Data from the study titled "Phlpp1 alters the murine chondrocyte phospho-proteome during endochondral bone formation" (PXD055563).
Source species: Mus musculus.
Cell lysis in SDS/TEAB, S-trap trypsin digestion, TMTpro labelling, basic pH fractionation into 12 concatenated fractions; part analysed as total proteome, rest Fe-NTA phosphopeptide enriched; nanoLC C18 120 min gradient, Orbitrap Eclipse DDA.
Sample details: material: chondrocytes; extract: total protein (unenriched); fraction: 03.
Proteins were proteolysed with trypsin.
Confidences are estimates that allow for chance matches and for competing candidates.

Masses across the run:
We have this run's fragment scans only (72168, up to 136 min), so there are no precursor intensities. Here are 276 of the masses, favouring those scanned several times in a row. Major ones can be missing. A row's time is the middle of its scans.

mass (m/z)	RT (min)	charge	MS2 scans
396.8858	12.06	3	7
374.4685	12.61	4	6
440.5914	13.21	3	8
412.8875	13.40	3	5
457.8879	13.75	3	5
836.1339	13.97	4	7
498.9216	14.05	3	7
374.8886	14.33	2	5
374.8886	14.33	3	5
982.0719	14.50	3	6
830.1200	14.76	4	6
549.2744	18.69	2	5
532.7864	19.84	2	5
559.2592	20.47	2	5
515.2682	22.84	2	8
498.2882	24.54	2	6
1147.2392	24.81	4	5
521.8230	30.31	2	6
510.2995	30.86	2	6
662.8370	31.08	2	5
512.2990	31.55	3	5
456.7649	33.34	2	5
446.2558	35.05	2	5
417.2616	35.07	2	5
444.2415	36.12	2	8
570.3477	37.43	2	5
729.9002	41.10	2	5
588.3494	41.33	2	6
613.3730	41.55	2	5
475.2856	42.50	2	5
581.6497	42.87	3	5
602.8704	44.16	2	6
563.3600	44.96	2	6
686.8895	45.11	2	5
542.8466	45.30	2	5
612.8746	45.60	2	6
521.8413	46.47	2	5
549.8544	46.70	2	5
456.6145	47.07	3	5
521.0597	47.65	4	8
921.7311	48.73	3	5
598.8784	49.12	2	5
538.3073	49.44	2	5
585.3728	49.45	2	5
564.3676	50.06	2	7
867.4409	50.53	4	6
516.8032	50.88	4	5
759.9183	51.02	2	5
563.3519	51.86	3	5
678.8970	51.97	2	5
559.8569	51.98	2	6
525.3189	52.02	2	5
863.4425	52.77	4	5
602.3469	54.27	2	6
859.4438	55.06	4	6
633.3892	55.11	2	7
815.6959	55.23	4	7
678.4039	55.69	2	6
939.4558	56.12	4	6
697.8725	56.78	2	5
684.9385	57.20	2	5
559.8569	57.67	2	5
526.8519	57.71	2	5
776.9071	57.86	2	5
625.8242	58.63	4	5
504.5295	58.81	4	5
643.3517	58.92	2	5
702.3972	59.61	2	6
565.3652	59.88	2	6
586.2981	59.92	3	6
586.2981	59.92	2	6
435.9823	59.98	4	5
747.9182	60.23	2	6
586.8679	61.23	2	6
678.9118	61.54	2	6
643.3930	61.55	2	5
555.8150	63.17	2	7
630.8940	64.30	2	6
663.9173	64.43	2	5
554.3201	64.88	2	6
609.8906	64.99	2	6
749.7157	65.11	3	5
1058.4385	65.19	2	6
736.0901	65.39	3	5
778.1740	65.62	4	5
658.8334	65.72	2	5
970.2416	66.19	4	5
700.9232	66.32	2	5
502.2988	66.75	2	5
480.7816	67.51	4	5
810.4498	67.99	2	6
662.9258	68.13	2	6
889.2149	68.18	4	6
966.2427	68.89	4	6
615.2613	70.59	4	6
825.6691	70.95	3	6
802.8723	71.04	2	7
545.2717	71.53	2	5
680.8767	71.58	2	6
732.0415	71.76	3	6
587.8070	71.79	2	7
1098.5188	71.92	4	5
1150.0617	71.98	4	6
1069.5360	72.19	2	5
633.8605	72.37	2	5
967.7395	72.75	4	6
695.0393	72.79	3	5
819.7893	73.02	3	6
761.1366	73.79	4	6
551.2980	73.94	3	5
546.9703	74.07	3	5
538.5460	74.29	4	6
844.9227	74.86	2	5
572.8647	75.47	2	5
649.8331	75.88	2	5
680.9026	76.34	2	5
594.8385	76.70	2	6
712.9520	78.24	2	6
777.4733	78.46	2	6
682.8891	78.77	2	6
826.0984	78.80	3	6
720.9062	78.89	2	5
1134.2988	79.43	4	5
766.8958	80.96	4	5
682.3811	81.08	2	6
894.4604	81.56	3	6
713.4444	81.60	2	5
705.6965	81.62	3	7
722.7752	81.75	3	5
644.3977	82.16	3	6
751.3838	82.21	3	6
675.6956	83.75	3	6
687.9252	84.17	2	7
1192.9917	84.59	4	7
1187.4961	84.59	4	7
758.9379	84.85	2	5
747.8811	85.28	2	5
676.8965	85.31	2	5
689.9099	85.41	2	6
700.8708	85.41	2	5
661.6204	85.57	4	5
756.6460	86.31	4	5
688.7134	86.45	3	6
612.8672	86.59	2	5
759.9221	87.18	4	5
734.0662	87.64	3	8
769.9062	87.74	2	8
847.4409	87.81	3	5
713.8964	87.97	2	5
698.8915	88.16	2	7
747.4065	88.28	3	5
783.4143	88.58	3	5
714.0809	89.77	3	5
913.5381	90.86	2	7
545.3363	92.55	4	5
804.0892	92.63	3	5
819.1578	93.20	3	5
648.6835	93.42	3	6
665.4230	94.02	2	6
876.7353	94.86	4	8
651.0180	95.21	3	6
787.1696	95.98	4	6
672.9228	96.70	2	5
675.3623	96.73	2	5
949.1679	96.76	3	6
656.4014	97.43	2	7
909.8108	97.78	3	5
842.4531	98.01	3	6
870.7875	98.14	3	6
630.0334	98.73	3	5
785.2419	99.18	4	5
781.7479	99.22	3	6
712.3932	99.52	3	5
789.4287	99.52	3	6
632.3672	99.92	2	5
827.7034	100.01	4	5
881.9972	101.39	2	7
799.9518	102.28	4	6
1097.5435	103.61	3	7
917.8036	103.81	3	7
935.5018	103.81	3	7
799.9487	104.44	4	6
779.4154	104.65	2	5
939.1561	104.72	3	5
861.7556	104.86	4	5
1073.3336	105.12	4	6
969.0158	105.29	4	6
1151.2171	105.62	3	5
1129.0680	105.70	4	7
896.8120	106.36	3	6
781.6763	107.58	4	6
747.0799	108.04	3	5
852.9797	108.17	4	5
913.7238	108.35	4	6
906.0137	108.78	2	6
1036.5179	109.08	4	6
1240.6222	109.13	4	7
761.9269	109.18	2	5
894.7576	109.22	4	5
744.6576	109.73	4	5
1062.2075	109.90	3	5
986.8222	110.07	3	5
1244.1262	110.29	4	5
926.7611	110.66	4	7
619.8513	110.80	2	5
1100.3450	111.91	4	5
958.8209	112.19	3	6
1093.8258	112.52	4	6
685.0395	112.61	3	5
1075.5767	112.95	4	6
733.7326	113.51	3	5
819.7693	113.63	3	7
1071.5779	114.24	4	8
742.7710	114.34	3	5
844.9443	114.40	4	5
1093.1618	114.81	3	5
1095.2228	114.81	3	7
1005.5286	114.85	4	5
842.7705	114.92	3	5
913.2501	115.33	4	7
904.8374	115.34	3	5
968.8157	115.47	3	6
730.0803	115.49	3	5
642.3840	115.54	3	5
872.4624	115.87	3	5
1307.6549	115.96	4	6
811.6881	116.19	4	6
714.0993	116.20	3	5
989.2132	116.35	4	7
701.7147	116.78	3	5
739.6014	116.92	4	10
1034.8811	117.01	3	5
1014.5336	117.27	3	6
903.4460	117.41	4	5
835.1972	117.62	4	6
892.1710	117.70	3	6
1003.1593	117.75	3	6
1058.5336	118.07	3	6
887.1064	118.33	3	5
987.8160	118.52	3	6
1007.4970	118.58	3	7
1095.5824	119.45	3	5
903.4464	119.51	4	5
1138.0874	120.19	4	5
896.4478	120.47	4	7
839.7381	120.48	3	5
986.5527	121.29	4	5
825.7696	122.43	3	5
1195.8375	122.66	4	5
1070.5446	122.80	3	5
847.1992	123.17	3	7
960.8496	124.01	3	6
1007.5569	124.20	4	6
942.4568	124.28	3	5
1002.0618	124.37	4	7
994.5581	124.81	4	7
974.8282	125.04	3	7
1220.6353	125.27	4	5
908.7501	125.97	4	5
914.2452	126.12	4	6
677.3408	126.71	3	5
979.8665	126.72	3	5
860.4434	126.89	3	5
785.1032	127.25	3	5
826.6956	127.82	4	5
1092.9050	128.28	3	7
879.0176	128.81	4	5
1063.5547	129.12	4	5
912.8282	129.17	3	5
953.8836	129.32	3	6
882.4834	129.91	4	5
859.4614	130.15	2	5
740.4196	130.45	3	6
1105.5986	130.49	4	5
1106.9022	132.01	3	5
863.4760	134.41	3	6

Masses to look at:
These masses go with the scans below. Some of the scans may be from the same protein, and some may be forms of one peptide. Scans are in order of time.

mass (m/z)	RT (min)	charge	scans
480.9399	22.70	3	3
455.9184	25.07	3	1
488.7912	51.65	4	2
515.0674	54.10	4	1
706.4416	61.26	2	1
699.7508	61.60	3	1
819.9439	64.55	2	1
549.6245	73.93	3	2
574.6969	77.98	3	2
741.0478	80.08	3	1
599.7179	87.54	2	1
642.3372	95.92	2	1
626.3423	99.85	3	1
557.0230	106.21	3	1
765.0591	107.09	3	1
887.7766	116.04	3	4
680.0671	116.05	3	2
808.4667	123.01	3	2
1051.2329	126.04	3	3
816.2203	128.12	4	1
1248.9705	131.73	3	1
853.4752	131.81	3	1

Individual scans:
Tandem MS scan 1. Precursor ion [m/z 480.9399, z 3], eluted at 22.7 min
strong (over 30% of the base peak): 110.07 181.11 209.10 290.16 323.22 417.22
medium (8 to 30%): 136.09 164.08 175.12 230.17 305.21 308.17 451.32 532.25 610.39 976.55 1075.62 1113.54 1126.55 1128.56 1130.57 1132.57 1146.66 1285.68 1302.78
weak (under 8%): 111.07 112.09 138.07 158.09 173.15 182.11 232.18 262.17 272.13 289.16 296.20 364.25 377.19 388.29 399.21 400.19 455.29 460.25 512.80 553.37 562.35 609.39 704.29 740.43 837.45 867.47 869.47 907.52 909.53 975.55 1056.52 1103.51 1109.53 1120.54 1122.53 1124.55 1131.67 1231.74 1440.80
Peak labels: 417.22 y3+, 532.25 y4+, 175.12 y1+, 305.21 intact tag, 1440.80 prec+, 704.29 y6+, 272.13 y2-NH3+, 512.80 b4++, 455.29 b3++, 400.19 y3-NH3+, 399.21 y3-H2O+, 158.09 y1-NH3+, 112.09 imm R-NH3, 289.16 y2+
Candidates, best first:
1. (tmtpro)-K(tmtpro)GDDQNR | 0.90
Source protein: T-complex protein 1 subunit gamma (Cct3, P80318)

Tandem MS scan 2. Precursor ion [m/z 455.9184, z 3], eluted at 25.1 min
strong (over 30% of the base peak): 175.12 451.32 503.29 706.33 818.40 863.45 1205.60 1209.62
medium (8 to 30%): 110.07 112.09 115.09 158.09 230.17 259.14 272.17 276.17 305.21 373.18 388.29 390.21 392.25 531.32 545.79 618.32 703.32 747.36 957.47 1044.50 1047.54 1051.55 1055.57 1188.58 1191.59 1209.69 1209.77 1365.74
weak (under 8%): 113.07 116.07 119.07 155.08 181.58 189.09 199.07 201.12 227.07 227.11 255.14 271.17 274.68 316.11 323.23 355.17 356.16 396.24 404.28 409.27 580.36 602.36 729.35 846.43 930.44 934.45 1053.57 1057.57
Peak labels: 503.29 y4+, 175.12 y1+, 863.45 b5+, 818.40 y7+, 618.32 y5+, 305.21 intact tag, 158.09 y1-NH3+, 747.36 y6+, 957.47 y8-NH3+, 1365.74 prec+, 531.32 b2-NH3+, 259.14 y2-NH3+, 276.17 y2+, 112.09 imm R-NH3, 373.18 y3-NH3+, 545.79 b7++, 390.21 y3+, 392.25 b1+, 602.36 b3-NH3+, 729.35 y6-H2O+, 274.68 b2++, 846.43 b5-NH3+, 316.11 internal AED
Candidates, best first:
1. (tmtpro)-SRAEDLNTR | 0.99
Source protein: Transmembrane emp24 domain-containing protein 7 (Tmed7, D3YZZ5)

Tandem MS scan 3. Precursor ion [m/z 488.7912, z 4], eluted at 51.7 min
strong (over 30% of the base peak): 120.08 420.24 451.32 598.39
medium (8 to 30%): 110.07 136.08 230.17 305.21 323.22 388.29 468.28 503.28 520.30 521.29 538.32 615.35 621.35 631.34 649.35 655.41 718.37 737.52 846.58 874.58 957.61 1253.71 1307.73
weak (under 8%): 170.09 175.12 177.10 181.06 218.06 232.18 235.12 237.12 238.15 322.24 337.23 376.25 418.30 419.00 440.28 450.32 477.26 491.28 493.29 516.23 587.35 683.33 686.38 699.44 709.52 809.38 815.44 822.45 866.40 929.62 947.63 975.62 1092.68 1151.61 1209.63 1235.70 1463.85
Peak labels: 451.32 y1+, 120.08 imm F, 598.39 y2+, 305.21 intact tag, 874.58 b2+, 737.52 b1+, 846.58 a2+, 110.07 imm H, 136.08 imm Y, 1253.71 b5+, 957.61 b3-H2O+, 947.63 a3+, 975.62 b3+, 709.52 a1+, 699.44 y3+, 1235.70 b5-H2O+
Candidates, best first:
1. (tmtpro)-K(tmtpro)HTYDTFK(tmtpro) | 0.99
Source protein: Interferon-related developmental regulator 1 (Ifrd1, P19182)

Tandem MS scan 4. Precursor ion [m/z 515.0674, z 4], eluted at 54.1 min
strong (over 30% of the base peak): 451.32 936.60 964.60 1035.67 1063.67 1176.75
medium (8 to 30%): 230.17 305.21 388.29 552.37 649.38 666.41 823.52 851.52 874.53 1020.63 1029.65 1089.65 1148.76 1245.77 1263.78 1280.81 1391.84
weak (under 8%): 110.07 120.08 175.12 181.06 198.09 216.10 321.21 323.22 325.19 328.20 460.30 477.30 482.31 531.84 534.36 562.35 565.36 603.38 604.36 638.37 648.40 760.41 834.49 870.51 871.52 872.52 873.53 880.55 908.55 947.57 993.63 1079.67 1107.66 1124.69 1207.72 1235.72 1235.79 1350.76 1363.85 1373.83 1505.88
Peak labels: 1063.67 b7+, 964.60 b6+, 451.32 y1+, 1035.67 a7+, 1176.75 b8+, 936.60 a6+, 1245.77 b9-H2O+, 552.37 y2+, 851.52 b5+, 1263.78 b9+, 305.21 intact tag, 666.41 y3+, 1148.76 a8+, 649.38 y3-NH3+, 1391.84 b10+, 823.52 a5+, 834.49 b5-NH3+, 1235.79 a9+, 638.37 b3-NH3+, 947.57 b6-NH3+, 1363.85 a10+, 110.07 imm H, 1505.88 b11+, 216.10 internal SQ, 648.40 y3-H2O+, 534.36 y2-H2O+, 328.20 b3++, 1373.83 b10-H2O+, 325.19 y3-NH3++, 198.09 internal SQ-H2O
Candidates, best first:
1. (tmtpro)-GHRPVLVLSQNTK(tmtpro) | 0.99
Source protein: T-complex protein 1 subunit gamma (Cct3, P80318)

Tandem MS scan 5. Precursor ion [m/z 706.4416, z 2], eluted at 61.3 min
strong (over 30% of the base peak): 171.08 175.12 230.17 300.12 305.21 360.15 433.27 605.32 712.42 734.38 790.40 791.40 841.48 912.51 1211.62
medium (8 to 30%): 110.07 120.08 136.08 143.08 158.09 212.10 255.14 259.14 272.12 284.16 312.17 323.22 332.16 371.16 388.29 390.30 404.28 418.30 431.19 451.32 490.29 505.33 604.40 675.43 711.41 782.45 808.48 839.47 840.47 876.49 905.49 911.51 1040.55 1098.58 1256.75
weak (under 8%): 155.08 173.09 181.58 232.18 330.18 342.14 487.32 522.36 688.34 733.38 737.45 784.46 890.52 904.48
Peak labels: 305.21 intact tag, 451.32 y1+, 418.30 b1+, 505.33 b2+, 604.40 b3+, 808.48 y5+, 390.30 a1+, 675.43 b4+, 522.36 y2+, 737.45 y4+, 890.52 b6+, 487.32 b2-H2O+
Candidates, best first:
1. (tmtpro)-LSVASQAK(tmtpro) | 0.90
Source protein: SH3 domain-containing protein 19 (Sh3d19, Q91X43)

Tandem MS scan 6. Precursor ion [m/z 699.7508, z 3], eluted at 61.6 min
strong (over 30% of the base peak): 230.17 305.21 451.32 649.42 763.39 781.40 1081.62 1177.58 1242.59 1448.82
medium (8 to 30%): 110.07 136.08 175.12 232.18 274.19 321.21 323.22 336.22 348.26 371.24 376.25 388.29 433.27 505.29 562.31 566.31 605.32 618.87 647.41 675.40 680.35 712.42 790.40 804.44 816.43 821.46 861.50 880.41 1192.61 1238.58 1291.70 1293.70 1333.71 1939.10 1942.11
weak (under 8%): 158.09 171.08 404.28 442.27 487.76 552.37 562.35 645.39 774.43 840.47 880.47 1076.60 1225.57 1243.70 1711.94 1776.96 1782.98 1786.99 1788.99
Peak labels: 649.42 y3+, 451.32 y1+, 305.21 intact tag, 1448.82 b8+, 861.50 y5+, 804.44 b5+, 376.25 b1+, 647.41 y6++, 675.40 b4+, 505.29 b2+, 562.31 b3+, 618.87 b6++, 348.26 a1+, 552.37 y2+, 645.39 internal K(tmtpro)PD, 774.43 internal EK(tmtpro)PD
Candidates, best first:
1. (tmtpro)-AEGLEK(tmtpro)PDPTK(tmtpro) | 0.99
Source protein: Zinc finger CCHC domain-containing protein 17 (Zcchc17, Q9ESX4)

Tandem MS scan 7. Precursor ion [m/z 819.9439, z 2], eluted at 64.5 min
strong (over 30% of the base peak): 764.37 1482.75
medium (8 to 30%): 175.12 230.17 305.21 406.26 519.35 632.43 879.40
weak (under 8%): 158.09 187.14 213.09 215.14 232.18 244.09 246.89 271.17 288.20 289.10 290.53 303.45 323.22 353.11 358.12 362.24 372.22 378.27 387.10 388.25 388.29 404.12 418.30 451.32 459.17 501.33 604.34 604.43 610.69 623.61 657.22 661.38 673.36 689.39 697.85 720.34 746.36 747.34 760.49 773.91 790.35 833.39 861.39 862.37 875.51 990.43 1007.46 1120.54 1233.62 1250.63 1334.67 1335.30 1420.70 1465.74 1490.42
Peak labels: 764.37 y7+, 175.12 y1+, 879.40 y8+, 519.35 b2+, 406.26 b1+, 632.43 b3+, 305.21 intact tag, 747.34 y7-NH3+, 875.51 b5+, 746.36 y7-H2O+, 760.49 b4+, 271.17 y2-NH3+, 1233.62 y11+, 604.34 y6+, 1007.46 y9+, 289.10 internal C(cam)GA, 1120.54 y10+, 862.37 y8-NH3+, 861.39 y8-H2O+, 372.22 y3-NH3+, 215.14 internal TI, 288.20 y2+, 501.33 b2-H2O+, 604.43 a3+, 187.14 internal TI-CO, 990.43 y9-NH3+, 404.12 internal QN(deam)C(cam), 378.27 a1+, 158.09 y1-NH3+, 1250.63 b9+, 244.09 internal QN(deam)
Candidates, best first:
1. (tmtpro)-TLIQN(deam)C(cam)GASTIR | 0.99
Source protein: T-complex protein 1 subunit gamma (Cct3, P80318)

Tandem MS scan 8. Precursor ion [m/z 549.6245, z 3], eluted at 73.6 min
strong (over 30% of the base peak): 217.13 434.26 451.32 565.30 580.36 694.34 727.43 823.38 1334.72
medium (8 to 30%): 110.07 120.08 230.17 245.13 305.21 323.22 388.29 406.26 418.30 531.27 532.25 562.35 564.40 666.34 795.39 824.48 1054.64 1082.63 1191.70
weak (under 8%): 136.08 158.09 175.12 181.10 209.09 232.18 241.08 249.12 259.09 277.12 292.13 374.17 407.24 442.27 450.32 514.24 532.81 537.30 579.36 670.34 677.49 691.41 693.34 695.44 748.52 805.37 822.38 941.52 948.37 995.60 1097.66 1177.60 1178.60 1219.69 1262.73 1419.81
Peak labels: 451.32 y1+, 823.38 b4+, 694.34 b3+, 580.36 y2+, 434.26 b1+, 565.30 b2+, 727.43 y3+, 217.13 internal PF-CO, 305.21 intact tag, 824.48 y4+, 795.39 a4+, 666.34 a3+, 120.08 imm F, 562.35 y2-H2O+, 245.13 internal PF, 406.26 a1+, 537.30 a2+, 241.08 internal EE-H2O, 374.17 internal EPF, 805.37 b4-H2O+, 249.12 internal FE-CO, 277.12 internal FE, 259.09 internal EE
Candidates, best first:
1. (tmtpro)-EMEEPFEK(tmtpro) | 0.99
Source protein: Adenylosuccinate lyase (Adsl, P54822)

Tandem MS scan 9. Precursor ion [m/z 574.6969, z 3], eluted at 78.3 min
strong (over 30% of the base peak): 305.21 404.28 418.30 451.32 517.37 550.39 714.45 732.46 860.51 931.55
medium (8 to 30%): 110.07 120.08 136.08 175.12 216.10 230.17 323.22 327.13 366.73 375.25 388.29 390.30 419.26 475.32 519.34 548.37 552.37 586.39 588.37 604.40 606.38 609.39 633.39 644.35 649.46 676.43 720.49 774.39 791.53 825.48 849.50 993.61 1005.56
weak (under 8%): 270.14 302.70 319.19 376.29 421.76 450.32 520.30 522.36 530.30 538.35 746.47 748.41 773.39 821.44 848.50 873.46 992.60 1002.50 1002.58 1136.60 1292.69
Peak labels: 451.32 y1+, 517.37 b2+, 550.39 y2+, 860.51 b5+, 931.55 b6+, 404.28 b1+, 714.45 b4-H2O+, 732.46 b4+, 305.21 intact tag, 604.40 b3+, 586.39 b3-H2O+, 649.46 y3+, 720.49 y4+, 216.10 internal SQ, 791.53 y5+, 376.29 a1+, 1002.58 b7+
Candidates, best first:
1. (tmtpro)-VLSQQAAAVVK(tmtpro) | 0.99
Source protein: Adenylosuccinate lyase (Adsl, P54822)
Probably mixed in: (tmtpro)-ITSLEVENQNLR, 3+, precursor 573.99. Ions: 175.12 y1+, 519.34 b2+, 530.30 y4+, 606.38 b3+, 644.35 y5+, 773.39 y6+, 848.50 b5+

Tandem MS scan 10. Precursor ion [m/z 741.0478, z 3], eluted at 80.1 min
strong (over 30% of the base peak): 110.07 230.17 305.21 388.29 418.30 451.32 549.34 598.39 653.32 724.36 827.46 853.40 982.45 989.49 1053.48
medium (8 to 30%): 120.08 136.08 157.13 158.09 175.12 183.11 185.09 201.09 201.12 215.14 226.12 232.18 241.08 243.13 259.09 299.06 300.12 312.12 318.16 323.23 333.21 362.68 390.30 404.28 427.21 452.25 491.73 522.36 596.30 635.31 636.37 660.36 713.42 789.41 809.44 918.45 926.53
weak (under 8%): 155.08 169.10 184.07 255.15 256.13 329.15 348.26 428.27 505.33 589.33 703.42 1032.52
Peak labels: 451.32 y1+, 724.36 b5+, 1053.48 b8+, 653.32 b4+, 853.40 b6+, 598.39 y2+, 305.21 intact tag, 982.45 b7+, 827.46 y4+, 989.49 b8-CH4SO+, 918.45 b7-CH4SO+, 120.08 imm F, 713.42 y3+, 259.09 internal EE, 452.25 b1+, 789.41 b6-CH4SO+, 660.36 b5-CH4SO+, 201.09 internal AE, 241.08 internal EE-H2O, 926.53 y5+, 635.31 b4-H2O+, 596.30 b3+, 243.13 internal IE, 215.14 internal IE-CO, 589.33 b4-CH4SO+, 329.15 internal VND
Candidates, best first:
1. (tmtpro)-M(ox)GSGAEEAIEVNDFK(tmtpro) | 0.99
Source protein: Leukocyte cell-derived chemotaxin 1 (Cnmd, Q9Z1F6)

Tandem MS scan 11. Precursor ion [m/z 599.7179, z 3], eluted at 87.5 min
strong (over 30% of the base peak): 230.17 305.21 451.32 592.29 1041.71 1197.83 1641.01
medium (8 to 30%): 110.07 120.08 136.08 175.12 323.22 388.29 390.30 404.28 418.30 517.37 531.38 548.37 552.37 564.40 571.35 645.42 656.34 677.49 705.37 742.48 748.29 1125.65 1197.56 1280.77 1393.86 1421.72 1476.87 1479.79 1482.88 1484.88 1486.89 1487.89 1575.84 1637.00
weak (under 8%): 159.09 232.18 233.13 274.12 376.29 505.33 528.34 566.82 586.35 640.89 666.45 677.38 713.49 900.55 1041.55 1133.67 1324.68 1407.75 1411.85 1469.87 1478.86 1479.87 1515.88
Peak labels: 451.32 y1+, 305.21 intact tag, 404.28 b1+, 517.37 b2+, 1280.77 y8+, 742.48 y4+, 548.37 y2+, 1393.86 y9+, 645.42 y3+, 640.89 y8++, 713.49 b4+, 376.29 a1+, 159.09 imm W, 528.34 b6++
Candidates, best first:
1. (tmtpro)-VIPVWRPPPK(tmtpro) | 0.99
Source protein: SH3 domain-containing protein 19 (Sh3d19, Q91X43)

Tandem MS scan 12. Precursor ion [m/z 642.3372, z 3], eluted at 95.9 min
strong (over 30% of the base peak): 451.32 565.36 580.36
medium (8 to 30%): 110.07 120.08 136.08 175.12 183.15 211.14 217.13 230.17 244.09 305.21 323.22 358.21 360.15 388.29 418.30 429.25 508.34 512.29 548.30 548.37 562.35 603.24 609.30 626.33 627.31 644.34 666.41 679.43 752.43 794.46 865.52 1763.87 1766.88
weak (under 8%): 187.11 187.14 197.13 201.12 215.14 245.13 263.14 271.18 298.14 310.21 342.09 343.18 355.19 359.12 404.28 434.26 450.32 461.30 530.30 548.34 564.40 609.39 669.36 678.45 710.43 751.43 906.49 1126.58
Peak labels: 451.32 y1+, 580.36 y2+, 120.08 imm F, 644.34 b6+, 305.21 intact tag, 562.35 y2-H2O+, 211.14 b2+, 360.15 internal PFD, 679.43 y3+, 603.24 internal PFDQD, 183.15 a2+, 358.21 b3+, 244.09 internal DQ, 217.13 internal PF-CO, 512.29 b5-H2O+, 794.46 y4+, 627.31 b6-NH3+, 626.33 b6-H2O+, 429.25 b4+, 530.30 b5+, 359.12 internal DQD, 245.13 internal PF
Candidates, best first:
1. PLFATNPFDQDVEK(tmtpro) | 0.99
Source protein: Signal transducing adapter molecule 1 (Stam, P70297)

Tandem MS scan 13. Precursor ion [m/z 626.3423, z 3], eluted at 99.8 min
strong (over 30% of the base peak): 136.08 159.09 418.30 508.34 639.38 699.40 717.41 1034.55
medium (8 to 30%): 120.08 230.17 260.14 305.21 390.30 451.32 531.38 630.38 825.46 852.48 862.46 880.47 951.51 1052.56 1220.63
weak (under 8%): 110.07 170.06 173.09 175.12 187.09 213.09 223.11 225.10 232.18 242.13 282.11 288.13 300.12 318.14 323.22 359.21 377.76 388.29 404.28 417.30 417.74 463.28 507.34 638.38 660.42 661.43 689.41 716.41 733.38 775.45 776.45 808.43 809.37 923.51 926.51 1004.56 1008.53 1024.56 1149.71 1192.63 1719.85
Peak labels: 508.34 y2+, 418.30 b1+, 159.09 imm W, 717.41 b4+, 639.38 y3+, 136.08 imm Y, 1034.55 b7-H2O+, 699.40 b4-H2O+, 630.38 b3+, 880.47 b5+, 451.32 y1+, 951.51 b6+, 1052.56 b7+, 305.21 intact tag, 390.30 a1+, 862.46 b5-H2O+, 1220.63 b8-H2O+, 825.46 y4+, 852.48 a5+, 260.14 internal TW-CO, 288.13 internal TW, 689.41 a4+, 926.51 y5+, 282.11 internal PDS-H2O, 808.43 y4-NH3+, 300.12 internal PDS, 1024.56 a7+, 173.09 internal AT, 923.51 a6+, 213.09 internal PD
Candidates, best first:
1. (tmtpro)-LPDSYATWMGK(tmtpro) | 0.99
Source protein: Xaa-Pro dipeptidase (Pepd, Q11136)

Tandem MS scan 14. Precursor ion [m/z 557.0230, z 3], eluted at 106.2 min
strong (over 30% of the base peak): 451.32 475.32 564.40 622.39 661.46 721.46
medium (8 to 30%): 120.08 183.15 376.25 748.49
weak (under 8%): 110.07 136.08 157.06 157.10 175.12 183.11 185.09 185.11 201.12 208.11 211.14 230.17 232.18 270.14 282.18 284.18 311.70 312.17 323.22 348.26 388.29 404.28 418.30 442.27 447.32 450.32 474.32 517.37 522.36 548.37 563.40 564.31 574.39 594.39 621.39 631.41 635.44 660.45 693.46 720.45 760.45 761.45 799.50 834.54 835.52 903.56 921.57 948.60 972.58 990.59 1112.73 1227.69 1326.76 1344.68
Peak labels: 622.39 b3+, 721.46 b4+, 661.46 y3+, 451.32 y1+, 475.32 b2+, 564.40 y2+, 376.25 b1+, 120.08 imm F, 748.49 y4+, 183.15 internal PL-CO, 835.52 y5+, 834.54 b5+, 693.46 a4+, 594.39 a3+, 903.56 b6-H2O+, 183.11 internal LS-H2O, 447.32 a2+, 211.14 internal PL, 921.57 b6+, 348.26 a1+, 157.10 internal SP-CO, 990.59 b7-H2O+, 185.09 internal SP, 201.12 internal LS, 948.60 y6+
Candidates, best first:
1. (tmtpro)-AVFVLSSPLK(tmtpro) | 0.99
Source protein: Sec1 family domain-containing protein 2 (Scfd2, Q8BTY8)

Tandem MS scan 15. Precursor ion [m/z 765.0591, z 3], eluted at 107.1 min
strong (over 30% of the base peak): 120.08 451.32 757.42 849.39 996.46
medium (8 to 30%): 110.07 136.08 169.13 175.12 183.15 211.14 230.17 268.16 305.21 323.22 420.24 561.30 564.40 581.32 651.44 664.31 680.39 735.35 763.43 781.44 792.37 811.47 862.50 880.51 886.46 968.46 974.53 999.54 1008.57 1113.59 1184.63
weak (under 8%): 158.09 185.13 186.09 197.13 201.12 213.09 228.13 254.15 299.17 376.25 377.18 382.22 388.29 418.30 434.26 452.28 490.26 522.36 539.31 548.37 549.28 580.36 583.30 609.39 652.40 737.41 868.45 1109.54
Peak labels: 849.39 b6+, 996.46 b7+, 757.42 y7+, 120.08 imm F, 175.12 y1+, 968.46 a7+, 886.46 y8+, 664.31 b3+, 1184.63 y11+, 792.37 b5+, 305.21 intact tag, 1113.59 y10+, 561.30 y5+, 999.54 y9+, 268.16 internal PVA, 420.24 b1+, 169.13 internal PV-CO, 735.35 b4+, 228.13 internal NL, 186.09 internal AN, 377.18 y3+, 868.45 y8-H2O+, 197.13 internal PV, 299.17 internal IAN, 1109.54 b8+, 583.30 internal PVALSD, 549.28 b2+, 158.09 y1-NH3+, 490.26 y4+, 185.13 internal IA, 201.12 internal LS
Candidates, best first:
1. (tmtpro)-DEDAGGFIANLEPVALSDR | 0.99
Source protein: Exosome complex component RRP4 (Exosc2, Q8VBV3)
Probably mixed in: (tmtpro)-FEVTVQTPLYC(cam)SLK(tmtpro), 3+, precursor 765.10. Ions: 451.32 y1+, 564.40 y2+, 581.32 b2+, 651.44 y3+, 680.39 b3+, 781.44 b4+, 811.47 y4+, 880.51 b5+, 974.53 y5+, 1008.57 b6+

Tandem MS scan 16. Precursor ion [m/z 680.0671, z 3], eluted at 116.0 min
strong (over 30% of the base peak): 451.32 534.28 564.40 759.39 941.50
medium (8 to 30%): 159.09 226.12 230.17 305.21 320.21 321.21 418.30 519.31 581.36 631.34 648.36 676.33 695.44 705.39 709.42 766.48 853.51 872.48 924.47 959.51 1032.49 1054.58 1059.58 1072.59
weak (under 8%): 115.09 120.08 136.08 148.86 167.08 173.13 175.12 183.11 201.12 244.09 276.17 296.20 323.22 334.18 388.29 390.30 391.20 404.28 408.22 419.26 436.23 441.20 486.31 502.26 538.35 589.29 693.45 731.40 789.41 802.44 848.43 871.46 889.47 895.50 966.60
Peak labels: 941.50 b6-H2O+, 759.39 b4+, 534.28 b2+, 451.32 y1+, 564.40 y2+, 959.51 b6+, 872.48 b5+, 695.44 y3+, 853.51 y5+, 631.34 b3+, 1054.58 b7-H2O+, 305.21 intact tag, 766.48 y4+, 226.12 internal PQ, 1072.59 b7+, 731.40 a4+, 966.60 y6+, 201.12 internal LS, 419.26 b1+, 183.11 internal LS-H2O, 173.13 internal LS-CO
Candidates, best first:
1. (tmtpro)-NDPQLSLISAMIK(tmtpro) | 0.99
Source protein: Signal transducing adapter molecule 1 (Stam, P70297)

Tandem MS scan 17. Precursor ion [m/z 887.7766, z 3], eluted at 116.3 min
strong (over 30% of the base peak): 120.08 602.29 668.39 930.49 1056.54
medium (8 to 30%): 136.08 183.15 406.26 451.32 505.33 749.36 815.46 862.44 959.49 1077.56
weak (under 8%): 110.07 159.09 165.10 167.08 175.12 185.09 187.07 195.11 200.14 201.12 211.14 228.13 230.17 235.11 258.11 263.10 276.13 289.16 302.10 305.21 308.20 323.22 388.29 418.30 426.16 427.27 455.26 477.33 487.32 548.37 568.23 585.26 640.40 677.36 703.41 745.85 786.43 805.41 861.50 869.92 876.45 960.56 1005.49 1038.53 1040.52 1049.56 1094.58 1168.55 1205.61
Peak labels: 1056.54 y9+, 930.49 b5+, 120.08 imm F, 602.29 y5+, 668.39 b3+, 505.33 b2+, 959.49 y8+, 136.08 imm Y, 749.36 y6+, 406.26 b1+, 815.46 b4+, 1077.56 b6+, 183.15 internal PL-CO, 862.44 y7+, 305.21 intact tag, 263.10 internal FD, 585.26 y5-NH3+, 289.16 y2+, 175.12 y1+, 235.11 internal FD-CO, 1205.61 b7+, 211.14 internal PL, 1038.53 y9-H2O+, 640.40 a3+, 276.13 internal FQ, 1049.56 a6+, 455.26 internal PPLF, 477.33 a2+, 308.20 internal PPL, 426.16 internal YFD, 185.09 internal PS, 195.11 internal PP, 187.07 internal GE, 487.32 b2-H2O+, 302.10 internal GED, 200.14 internal QV-CO, 167.08 internal PS-H2O, 228.13 internal QV
Candidates, best first:
1. (tmtpro)-TVYFDFQVGEDPPLFPSENR | 0.99
Source protein: Transmembrane emp24 domain-containing protein 7 (Tmed7, D3YZZ5)

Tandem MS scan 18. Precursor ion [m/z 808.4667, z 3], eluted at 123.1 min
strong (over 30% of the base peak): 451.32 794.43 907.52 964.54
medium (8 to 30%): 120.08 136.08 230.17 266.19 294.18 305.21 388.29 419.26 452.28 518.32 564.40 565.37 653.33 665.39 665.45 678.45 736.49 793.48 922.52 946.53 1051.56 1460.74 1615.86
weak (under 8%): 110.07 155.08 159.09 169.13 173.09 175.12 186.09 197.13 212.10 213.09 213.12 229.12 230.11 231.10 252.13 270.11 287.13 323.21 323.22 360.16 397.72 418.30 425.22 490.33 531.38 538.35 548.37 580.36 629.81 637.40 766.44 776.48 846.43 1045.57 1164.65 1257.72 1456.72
Peak labels: 964.54 b6+, 451.32 y1+, 794.43 b4+, 907.52 b5+, 564.40 y2+, 120.08 imm F, 665.45 y3+, 946.53 b6-H2O+, 305.21 intact tag, 294.18 internal PPV, 665.39 b3+, 518.32 b2+, 653.33 internal PPVMLD, 419.26 b1+, 736.49 y4+, 425.22 internal PPVM, 252.13 internal GPP, 197.13 internal PV, 169.13 internal PV-CO, 155.08 internal GP, 173.09 internal AT, 766.44 a4+, 229.12 internal LD, 490.33 a2+, 1257.72 b9+, 360.16 internal MLD, 637.40 a3+
Candidates, best first:
1. (tmtpro)-NVFELGPPVMLDAATLK(tmtpro) | 0.99
Source protein: Interferon-related developmental regulator 1 (Ifrd1, P19182)

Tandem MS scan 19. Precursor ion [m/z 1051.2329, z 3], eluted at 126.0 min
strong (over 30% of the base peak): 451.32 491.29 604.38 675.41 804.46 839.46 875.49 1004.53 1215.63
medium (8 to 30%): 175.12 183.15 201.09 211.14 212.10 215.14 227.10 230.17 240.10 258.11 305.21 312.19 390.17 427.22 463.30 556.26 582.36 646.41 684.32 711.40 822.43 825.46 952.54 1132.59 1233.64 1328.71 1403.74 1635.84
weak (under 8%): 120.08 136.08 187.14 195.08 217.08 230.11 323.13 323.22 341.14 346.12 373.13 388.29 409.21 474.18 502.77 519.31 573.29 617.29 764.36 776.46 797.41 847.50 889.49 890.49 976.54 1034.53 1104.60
Peak labels: 804.46 b4+, 875.49 b5+, 1004.53 b6+, 675.41 b3+, 451.32 y1+, 604.38 b2+, 491.29 b1+, 1215.63 b8-H2O+, 839.46 y4+, 582.36 y2+, 1233.64 b8+, 183.15 internal LP-CO, 1132.59 b7+, 711.40 y3+, 684.32 internal PITDEQ, 427.22 internal PITD, 1403.74 b10+, 212.10 internal QT-H2O, 952.54 y5+, 211.14 internal LP, 305.21 intact tag, 1635.84 y11+, 240.10 internal EQ-H2O, 822.43 y4-NH3+, 201.09 internal AE, 463.30 a1+, 556.26 internal PITDE, 1328.71 b9-H2O+, 312.19 internal PIT, 215.14 internal TL, 258.11 internal EQ, 217.08 internal TD, 230.11 internal QT, 187.14 internal TL-CO, 1104.60 a7+, 373.13 internal DEQ, 474.18 internal TDEQ, 346.12 internal TDE, 976.54 a6+, 776.46 a4+, 847.50 a5+
Candidates, best first:
1. (tmtpro)-WLAEAEQTLGLPITDEQIQEMK(tmtpro) | 0.99
Source protein: Adenylosuccinate lyase (Adsl, P54822)

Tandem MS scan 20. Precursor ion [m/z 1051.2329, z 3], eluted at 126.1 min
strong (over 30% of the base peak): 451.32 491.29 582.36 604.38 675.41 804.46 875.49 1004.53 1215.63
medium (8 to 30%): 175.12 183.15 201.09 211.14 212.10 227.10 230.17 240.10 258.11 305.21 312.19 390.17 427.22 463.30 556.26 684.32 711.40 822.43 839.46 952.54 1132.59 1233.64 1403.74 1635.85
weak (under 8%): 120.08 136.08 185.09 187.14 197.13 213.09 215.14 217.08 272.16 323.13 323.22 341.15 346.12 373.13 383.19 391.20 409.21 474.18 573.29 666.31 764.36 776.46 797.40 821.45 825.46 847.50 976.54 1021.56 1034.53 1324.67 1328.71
Same precursor as scan 19 and at about the same time. The peaks in common include scan 19's b8+, b10+, y1+, y2+, y3+, y4+, y5+ and y11+.
Peak labels: 804.46 b4+, 875.49 b5+, 1004.53 b6+, 675.41 b3+, 604.38 b2+, 491.29 b1+, 451.32 y1+, 1215.63 b8-H2O+, 582.36 y2+, 839.46 y4+, 1233.64 b8+, 1132.59 b7+, 711.40 y3+, 183.15 internal LP-CO, 1403.74 b10+, 201.09 internal AE, 305.21 intact tag, 684.32 internal PITDEQ, 427.22 internal PITD, 1635.85 y11+, 952.54 y5+, 211.14 internal LP, 258.11 internal EQ, 822.43 y4-NH3+, 240.10 internal EQ-H2O, 463.30 a1+, 312.19 internal PIT, 556.26 internal PITDE, 217.08 internal TD, 976.54 a6+, 776.46 a4+, 187.14 internal TL-CO, 1328.71 b9-H2O+, 215.14 internal TL, 474.18 internal TDEQ, 346.12 internal TDE, 1324.67 y8+, 821.45 y4-H2O+, 272.16 internal TLG, 373.13 internal DEQ, 847.50 a5+, 197.13 internal TL-H2O
Candidates, best first:
1. (tmtpro)-WLAEAEQTLGLPITDEQIQEMK(tmtpro) | 0.99
Source protein: Adenylosuccinate lyase (Adsl, P54822)

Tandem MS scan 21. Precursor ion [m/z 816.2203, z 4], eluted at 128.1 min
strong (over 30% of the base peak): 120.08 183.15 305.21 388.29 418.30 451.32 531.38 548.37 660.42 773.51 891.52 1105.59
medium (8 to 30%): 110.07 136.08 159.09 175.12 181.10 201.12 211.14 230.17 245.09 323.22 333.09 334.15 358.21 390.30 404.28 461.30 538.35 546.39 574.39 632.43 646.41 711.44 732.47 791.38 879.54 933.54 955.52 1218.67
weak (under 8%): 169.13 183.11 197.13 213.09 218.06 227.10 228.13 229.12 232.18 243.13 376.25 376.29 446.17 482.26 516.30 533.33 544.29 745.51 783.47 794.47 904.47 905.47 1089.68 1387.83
Peak labels: 660.42 b3+, 548.37 y2+, 1105.59 b7+, 305.21 intact tag, 451.32 y1+, 418.30 b1+, 773.51 b4+, 531.38 b2+, 891.52 y5-CH4SO+, 183.15 internal LP-CO, 120.08 imm F, 333.09 internal C(cam)GD, 211.14 internal LP, 390.30 a1+, 1218.67 b8+, 955.52 y5+, 136.08 imm Y, 358.21 internal PIF, 711.44 y3+, 159.09 imm W, 546.39 internal LK(tmtpro), 245.09 internal PM(ox), 879.54 internal FWLK(tmtpro), 632.43 a3+, 933.54 b5+, 732.47 internal WLK(tmtpro), 334.15 internal FW, 201.12 internal DL-CO, 1089.68 internal PIFWLK(tmtpro), 229.12 internal DL, 218.06 internal C(cam)G, 446.17 internal LC(cam)GD, 745.51 a4+, 794.47 y4-CH4SO+, 243.13 internal LE, 1387.83 y6+, 544.29 internal PIFW
Candidates, best first:
1. (tmtpro)-ILELC(cam)GDLPIFWLK(tmtpro)PM(ox)YPK(tmtpro) | 0.99
Source protein: Leukocyte cell-derived chemotaxin 1 (Cnmd, Q9Z1F6)

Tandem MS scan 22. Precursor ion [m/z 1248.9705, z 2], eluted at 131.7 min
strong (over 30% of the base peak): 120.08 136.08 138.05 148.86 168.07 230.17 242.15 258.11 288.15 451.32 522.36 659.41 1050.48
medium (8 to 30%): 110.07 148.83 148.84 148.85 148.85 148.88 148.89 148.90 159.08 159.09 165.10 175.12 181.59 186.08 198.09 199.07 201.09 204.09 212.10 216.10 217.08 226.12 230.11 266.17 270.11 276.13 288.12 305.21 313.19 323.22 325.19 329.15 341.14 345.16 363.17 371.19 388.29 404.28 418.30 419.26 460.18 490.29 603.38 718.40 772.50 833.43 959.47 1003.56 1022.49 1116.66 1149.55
Peak labels: none
Candidates, best first: unassigned

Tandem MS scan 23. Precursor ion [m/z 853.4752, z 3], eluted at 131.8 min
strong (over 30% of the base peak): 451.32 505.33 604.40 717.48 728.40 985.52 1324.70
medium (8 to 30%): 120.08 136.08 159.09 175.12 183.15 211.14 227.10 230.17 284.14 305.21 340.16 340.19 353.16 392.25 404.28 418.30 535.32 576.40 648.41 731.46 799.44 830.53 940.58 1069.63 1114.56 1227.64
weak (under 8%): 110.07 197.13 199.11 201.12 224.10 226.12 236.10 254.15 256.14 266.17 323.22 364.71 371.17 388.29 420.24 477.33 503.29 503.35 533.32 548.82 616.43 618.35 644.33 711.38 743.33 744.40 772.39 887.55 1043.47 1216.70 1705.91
Peak labels: 717.48 b4+, 604.40 b3+, 1324.70 y11+, 728.40 y6+, 985.52 y8+, 505.33 b2+, 799.44 y7+, 120.08 imm F, 1114.56 y9+, 353.16 internal PWS-H2O, 340.19 internal PLE, 183.15 internal LP-CO, 392.25 b1+, 211.14 internal LP, 175.12 y1+, 305.21 intact tag, 284.14 internal PW, 1227.64 y10+, 159.09 imm W, 1069.63 b7-H2O+, 340.16 internal PQN, 576.40 a3+, 226.12 internal PQ, 711.38 y6-NH3+, 256.14 internal PW-CO, 477.33 a2+, 371.17 internal PWS, 503.29 y4+, 1216.70 b8-H2O+, 364.71 y6++
Candidates, best first:
1. (tmtpro)-SLVLPWSFPLEWAPQNLTR | 0.99
Source protein: Torsin-1A-interacting protein 2, isoform IFRG15 (Tor1aip2, Q9ER81)

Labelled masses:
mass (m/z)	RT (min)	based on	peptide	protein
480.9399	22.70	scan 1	(tmtpro)-K(tmtpro)GDDQNR	Cct3
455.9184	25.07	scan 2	(tmtpro)-SRAEDLNTR	Tmed7
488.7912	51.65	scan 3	(tmtpro)-K(tmtpro)HTYDTFK(tmtpro)	Ifrd1
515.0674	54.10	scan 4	(tmtpro)-GHRPVLVLSQNTK(tmtpro)	Cct3
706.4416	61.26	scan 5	(tmtpro)-LSVASQAK(tmtpro)	Sh3d19
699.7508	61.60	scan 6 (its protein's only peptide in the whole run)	(tmtpro)-AEGLEK(tmtpro)PDPTK(tmtpro)	Zcchc17 (rests on one peptide)
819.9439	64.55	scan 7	(tmtpro)-TLIQN(deam)C(cam)GASTIR	Cct3
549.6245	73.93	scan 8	(tmtpro)-EMEEPFEK(tmtpro)	Adsl
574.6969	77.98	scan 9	(tmtpro)-VLSQQAAAVVK(tmtpro)	Adsl
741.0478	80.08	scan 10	(tmtpro)-M(ox)GSGAEEAIEVNDFK(tmtpro)	Cnmd
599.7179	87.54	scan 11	(tmtpro)-VIPVWRPPPK(tmtpro)	Sh3d19
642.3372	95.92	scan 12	PLFATNPFDQDVEK(tmtpro)	Stam
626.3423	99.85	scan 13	(tmtpro)-LPDSYATWMGK(tmtpro)	Pepd
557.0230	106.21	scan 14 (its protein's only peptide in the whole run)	(tmtpro)-AVFVLSSPLK(tmtpro)	Scfd2 (rests on one peptide)
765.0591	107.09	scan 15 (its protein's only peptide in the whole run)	(tmtpro)-DEDAGGFIANLEPVALSDR	Exosc2 (rests on one peptide)
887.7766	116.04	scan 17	(tmtpro)-TVYFDFQVGEDPPLFPSENR	Tmed7
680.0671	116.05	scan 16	(tmtpro)-NDPQLSLISAMIK(tmtpro)	Stam
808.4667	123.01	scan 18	(tmtpro)-NVFELGPPVMLDAATLK(tmtpro)	Ifrd1
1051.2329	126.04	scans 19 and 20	(tmtpro)-WLAEAEQTLGLPITDEQIQEMK(tmtpro)	Adsl
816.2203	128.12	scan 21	(tmtpro)-ILELC(cam)GDLPIFWLK(tmtpro)PM(ox)YPK(tmtpro)	Cnmd
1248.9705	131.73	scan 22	unknown	-
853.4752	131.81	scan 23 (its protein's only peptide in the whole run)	(tmtpro)-SLVLPWSFPLEWAPQNLTR	Tor1aip2 (rests on one peptide)

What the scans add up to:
- Scans 1, 4 and 7: 3 peptides of T-complex protein 1 subunit gamma (Cct3, P80318). These scans cover residues 3-15, 450-461 and 529-535 of its 545 residues.
- Scans 2 and 17: 2 peptides of Transmembrane emp24 domain-containing protein 7 (Tmed7, D3YZZ5). These scans cover residues 121-140 and 177-185 of its 224 residues.
- Scans 3 and 18: 2 peptides of Interferon-related developmental regulator 1 (Ifrd1, P19182). These scans cover residues 369-376 and 395-411 of its 449 residues.
- Scans 5 and 11: 2 peptides of SH3 domain-containing protein 19 (Sh3d19, Q91X43). These scans cover residues 170-177 and 331-340 of its 789 residues.
- Scans 8, 9, 19 and 20: 3 peptides of Adenylosuccinate lyase (Adsl, P54822). These scans cover residues 45-66, 277-284 and 405-415 of its 484 residues.
- Scans 10 and 21: 2 peptides of Leukocyte cell-derived chemotaxin 1 (Cnmd, Q9Z1F6). These scans cover residues 104-118 and 189-207 of its 334 residues.
- Scans 12 and 16: 2 peptides of Signal transducing adapter molecule 1 (Stam, P70297). These scans cover residues 2-15 and 121-133 of its 548 residues.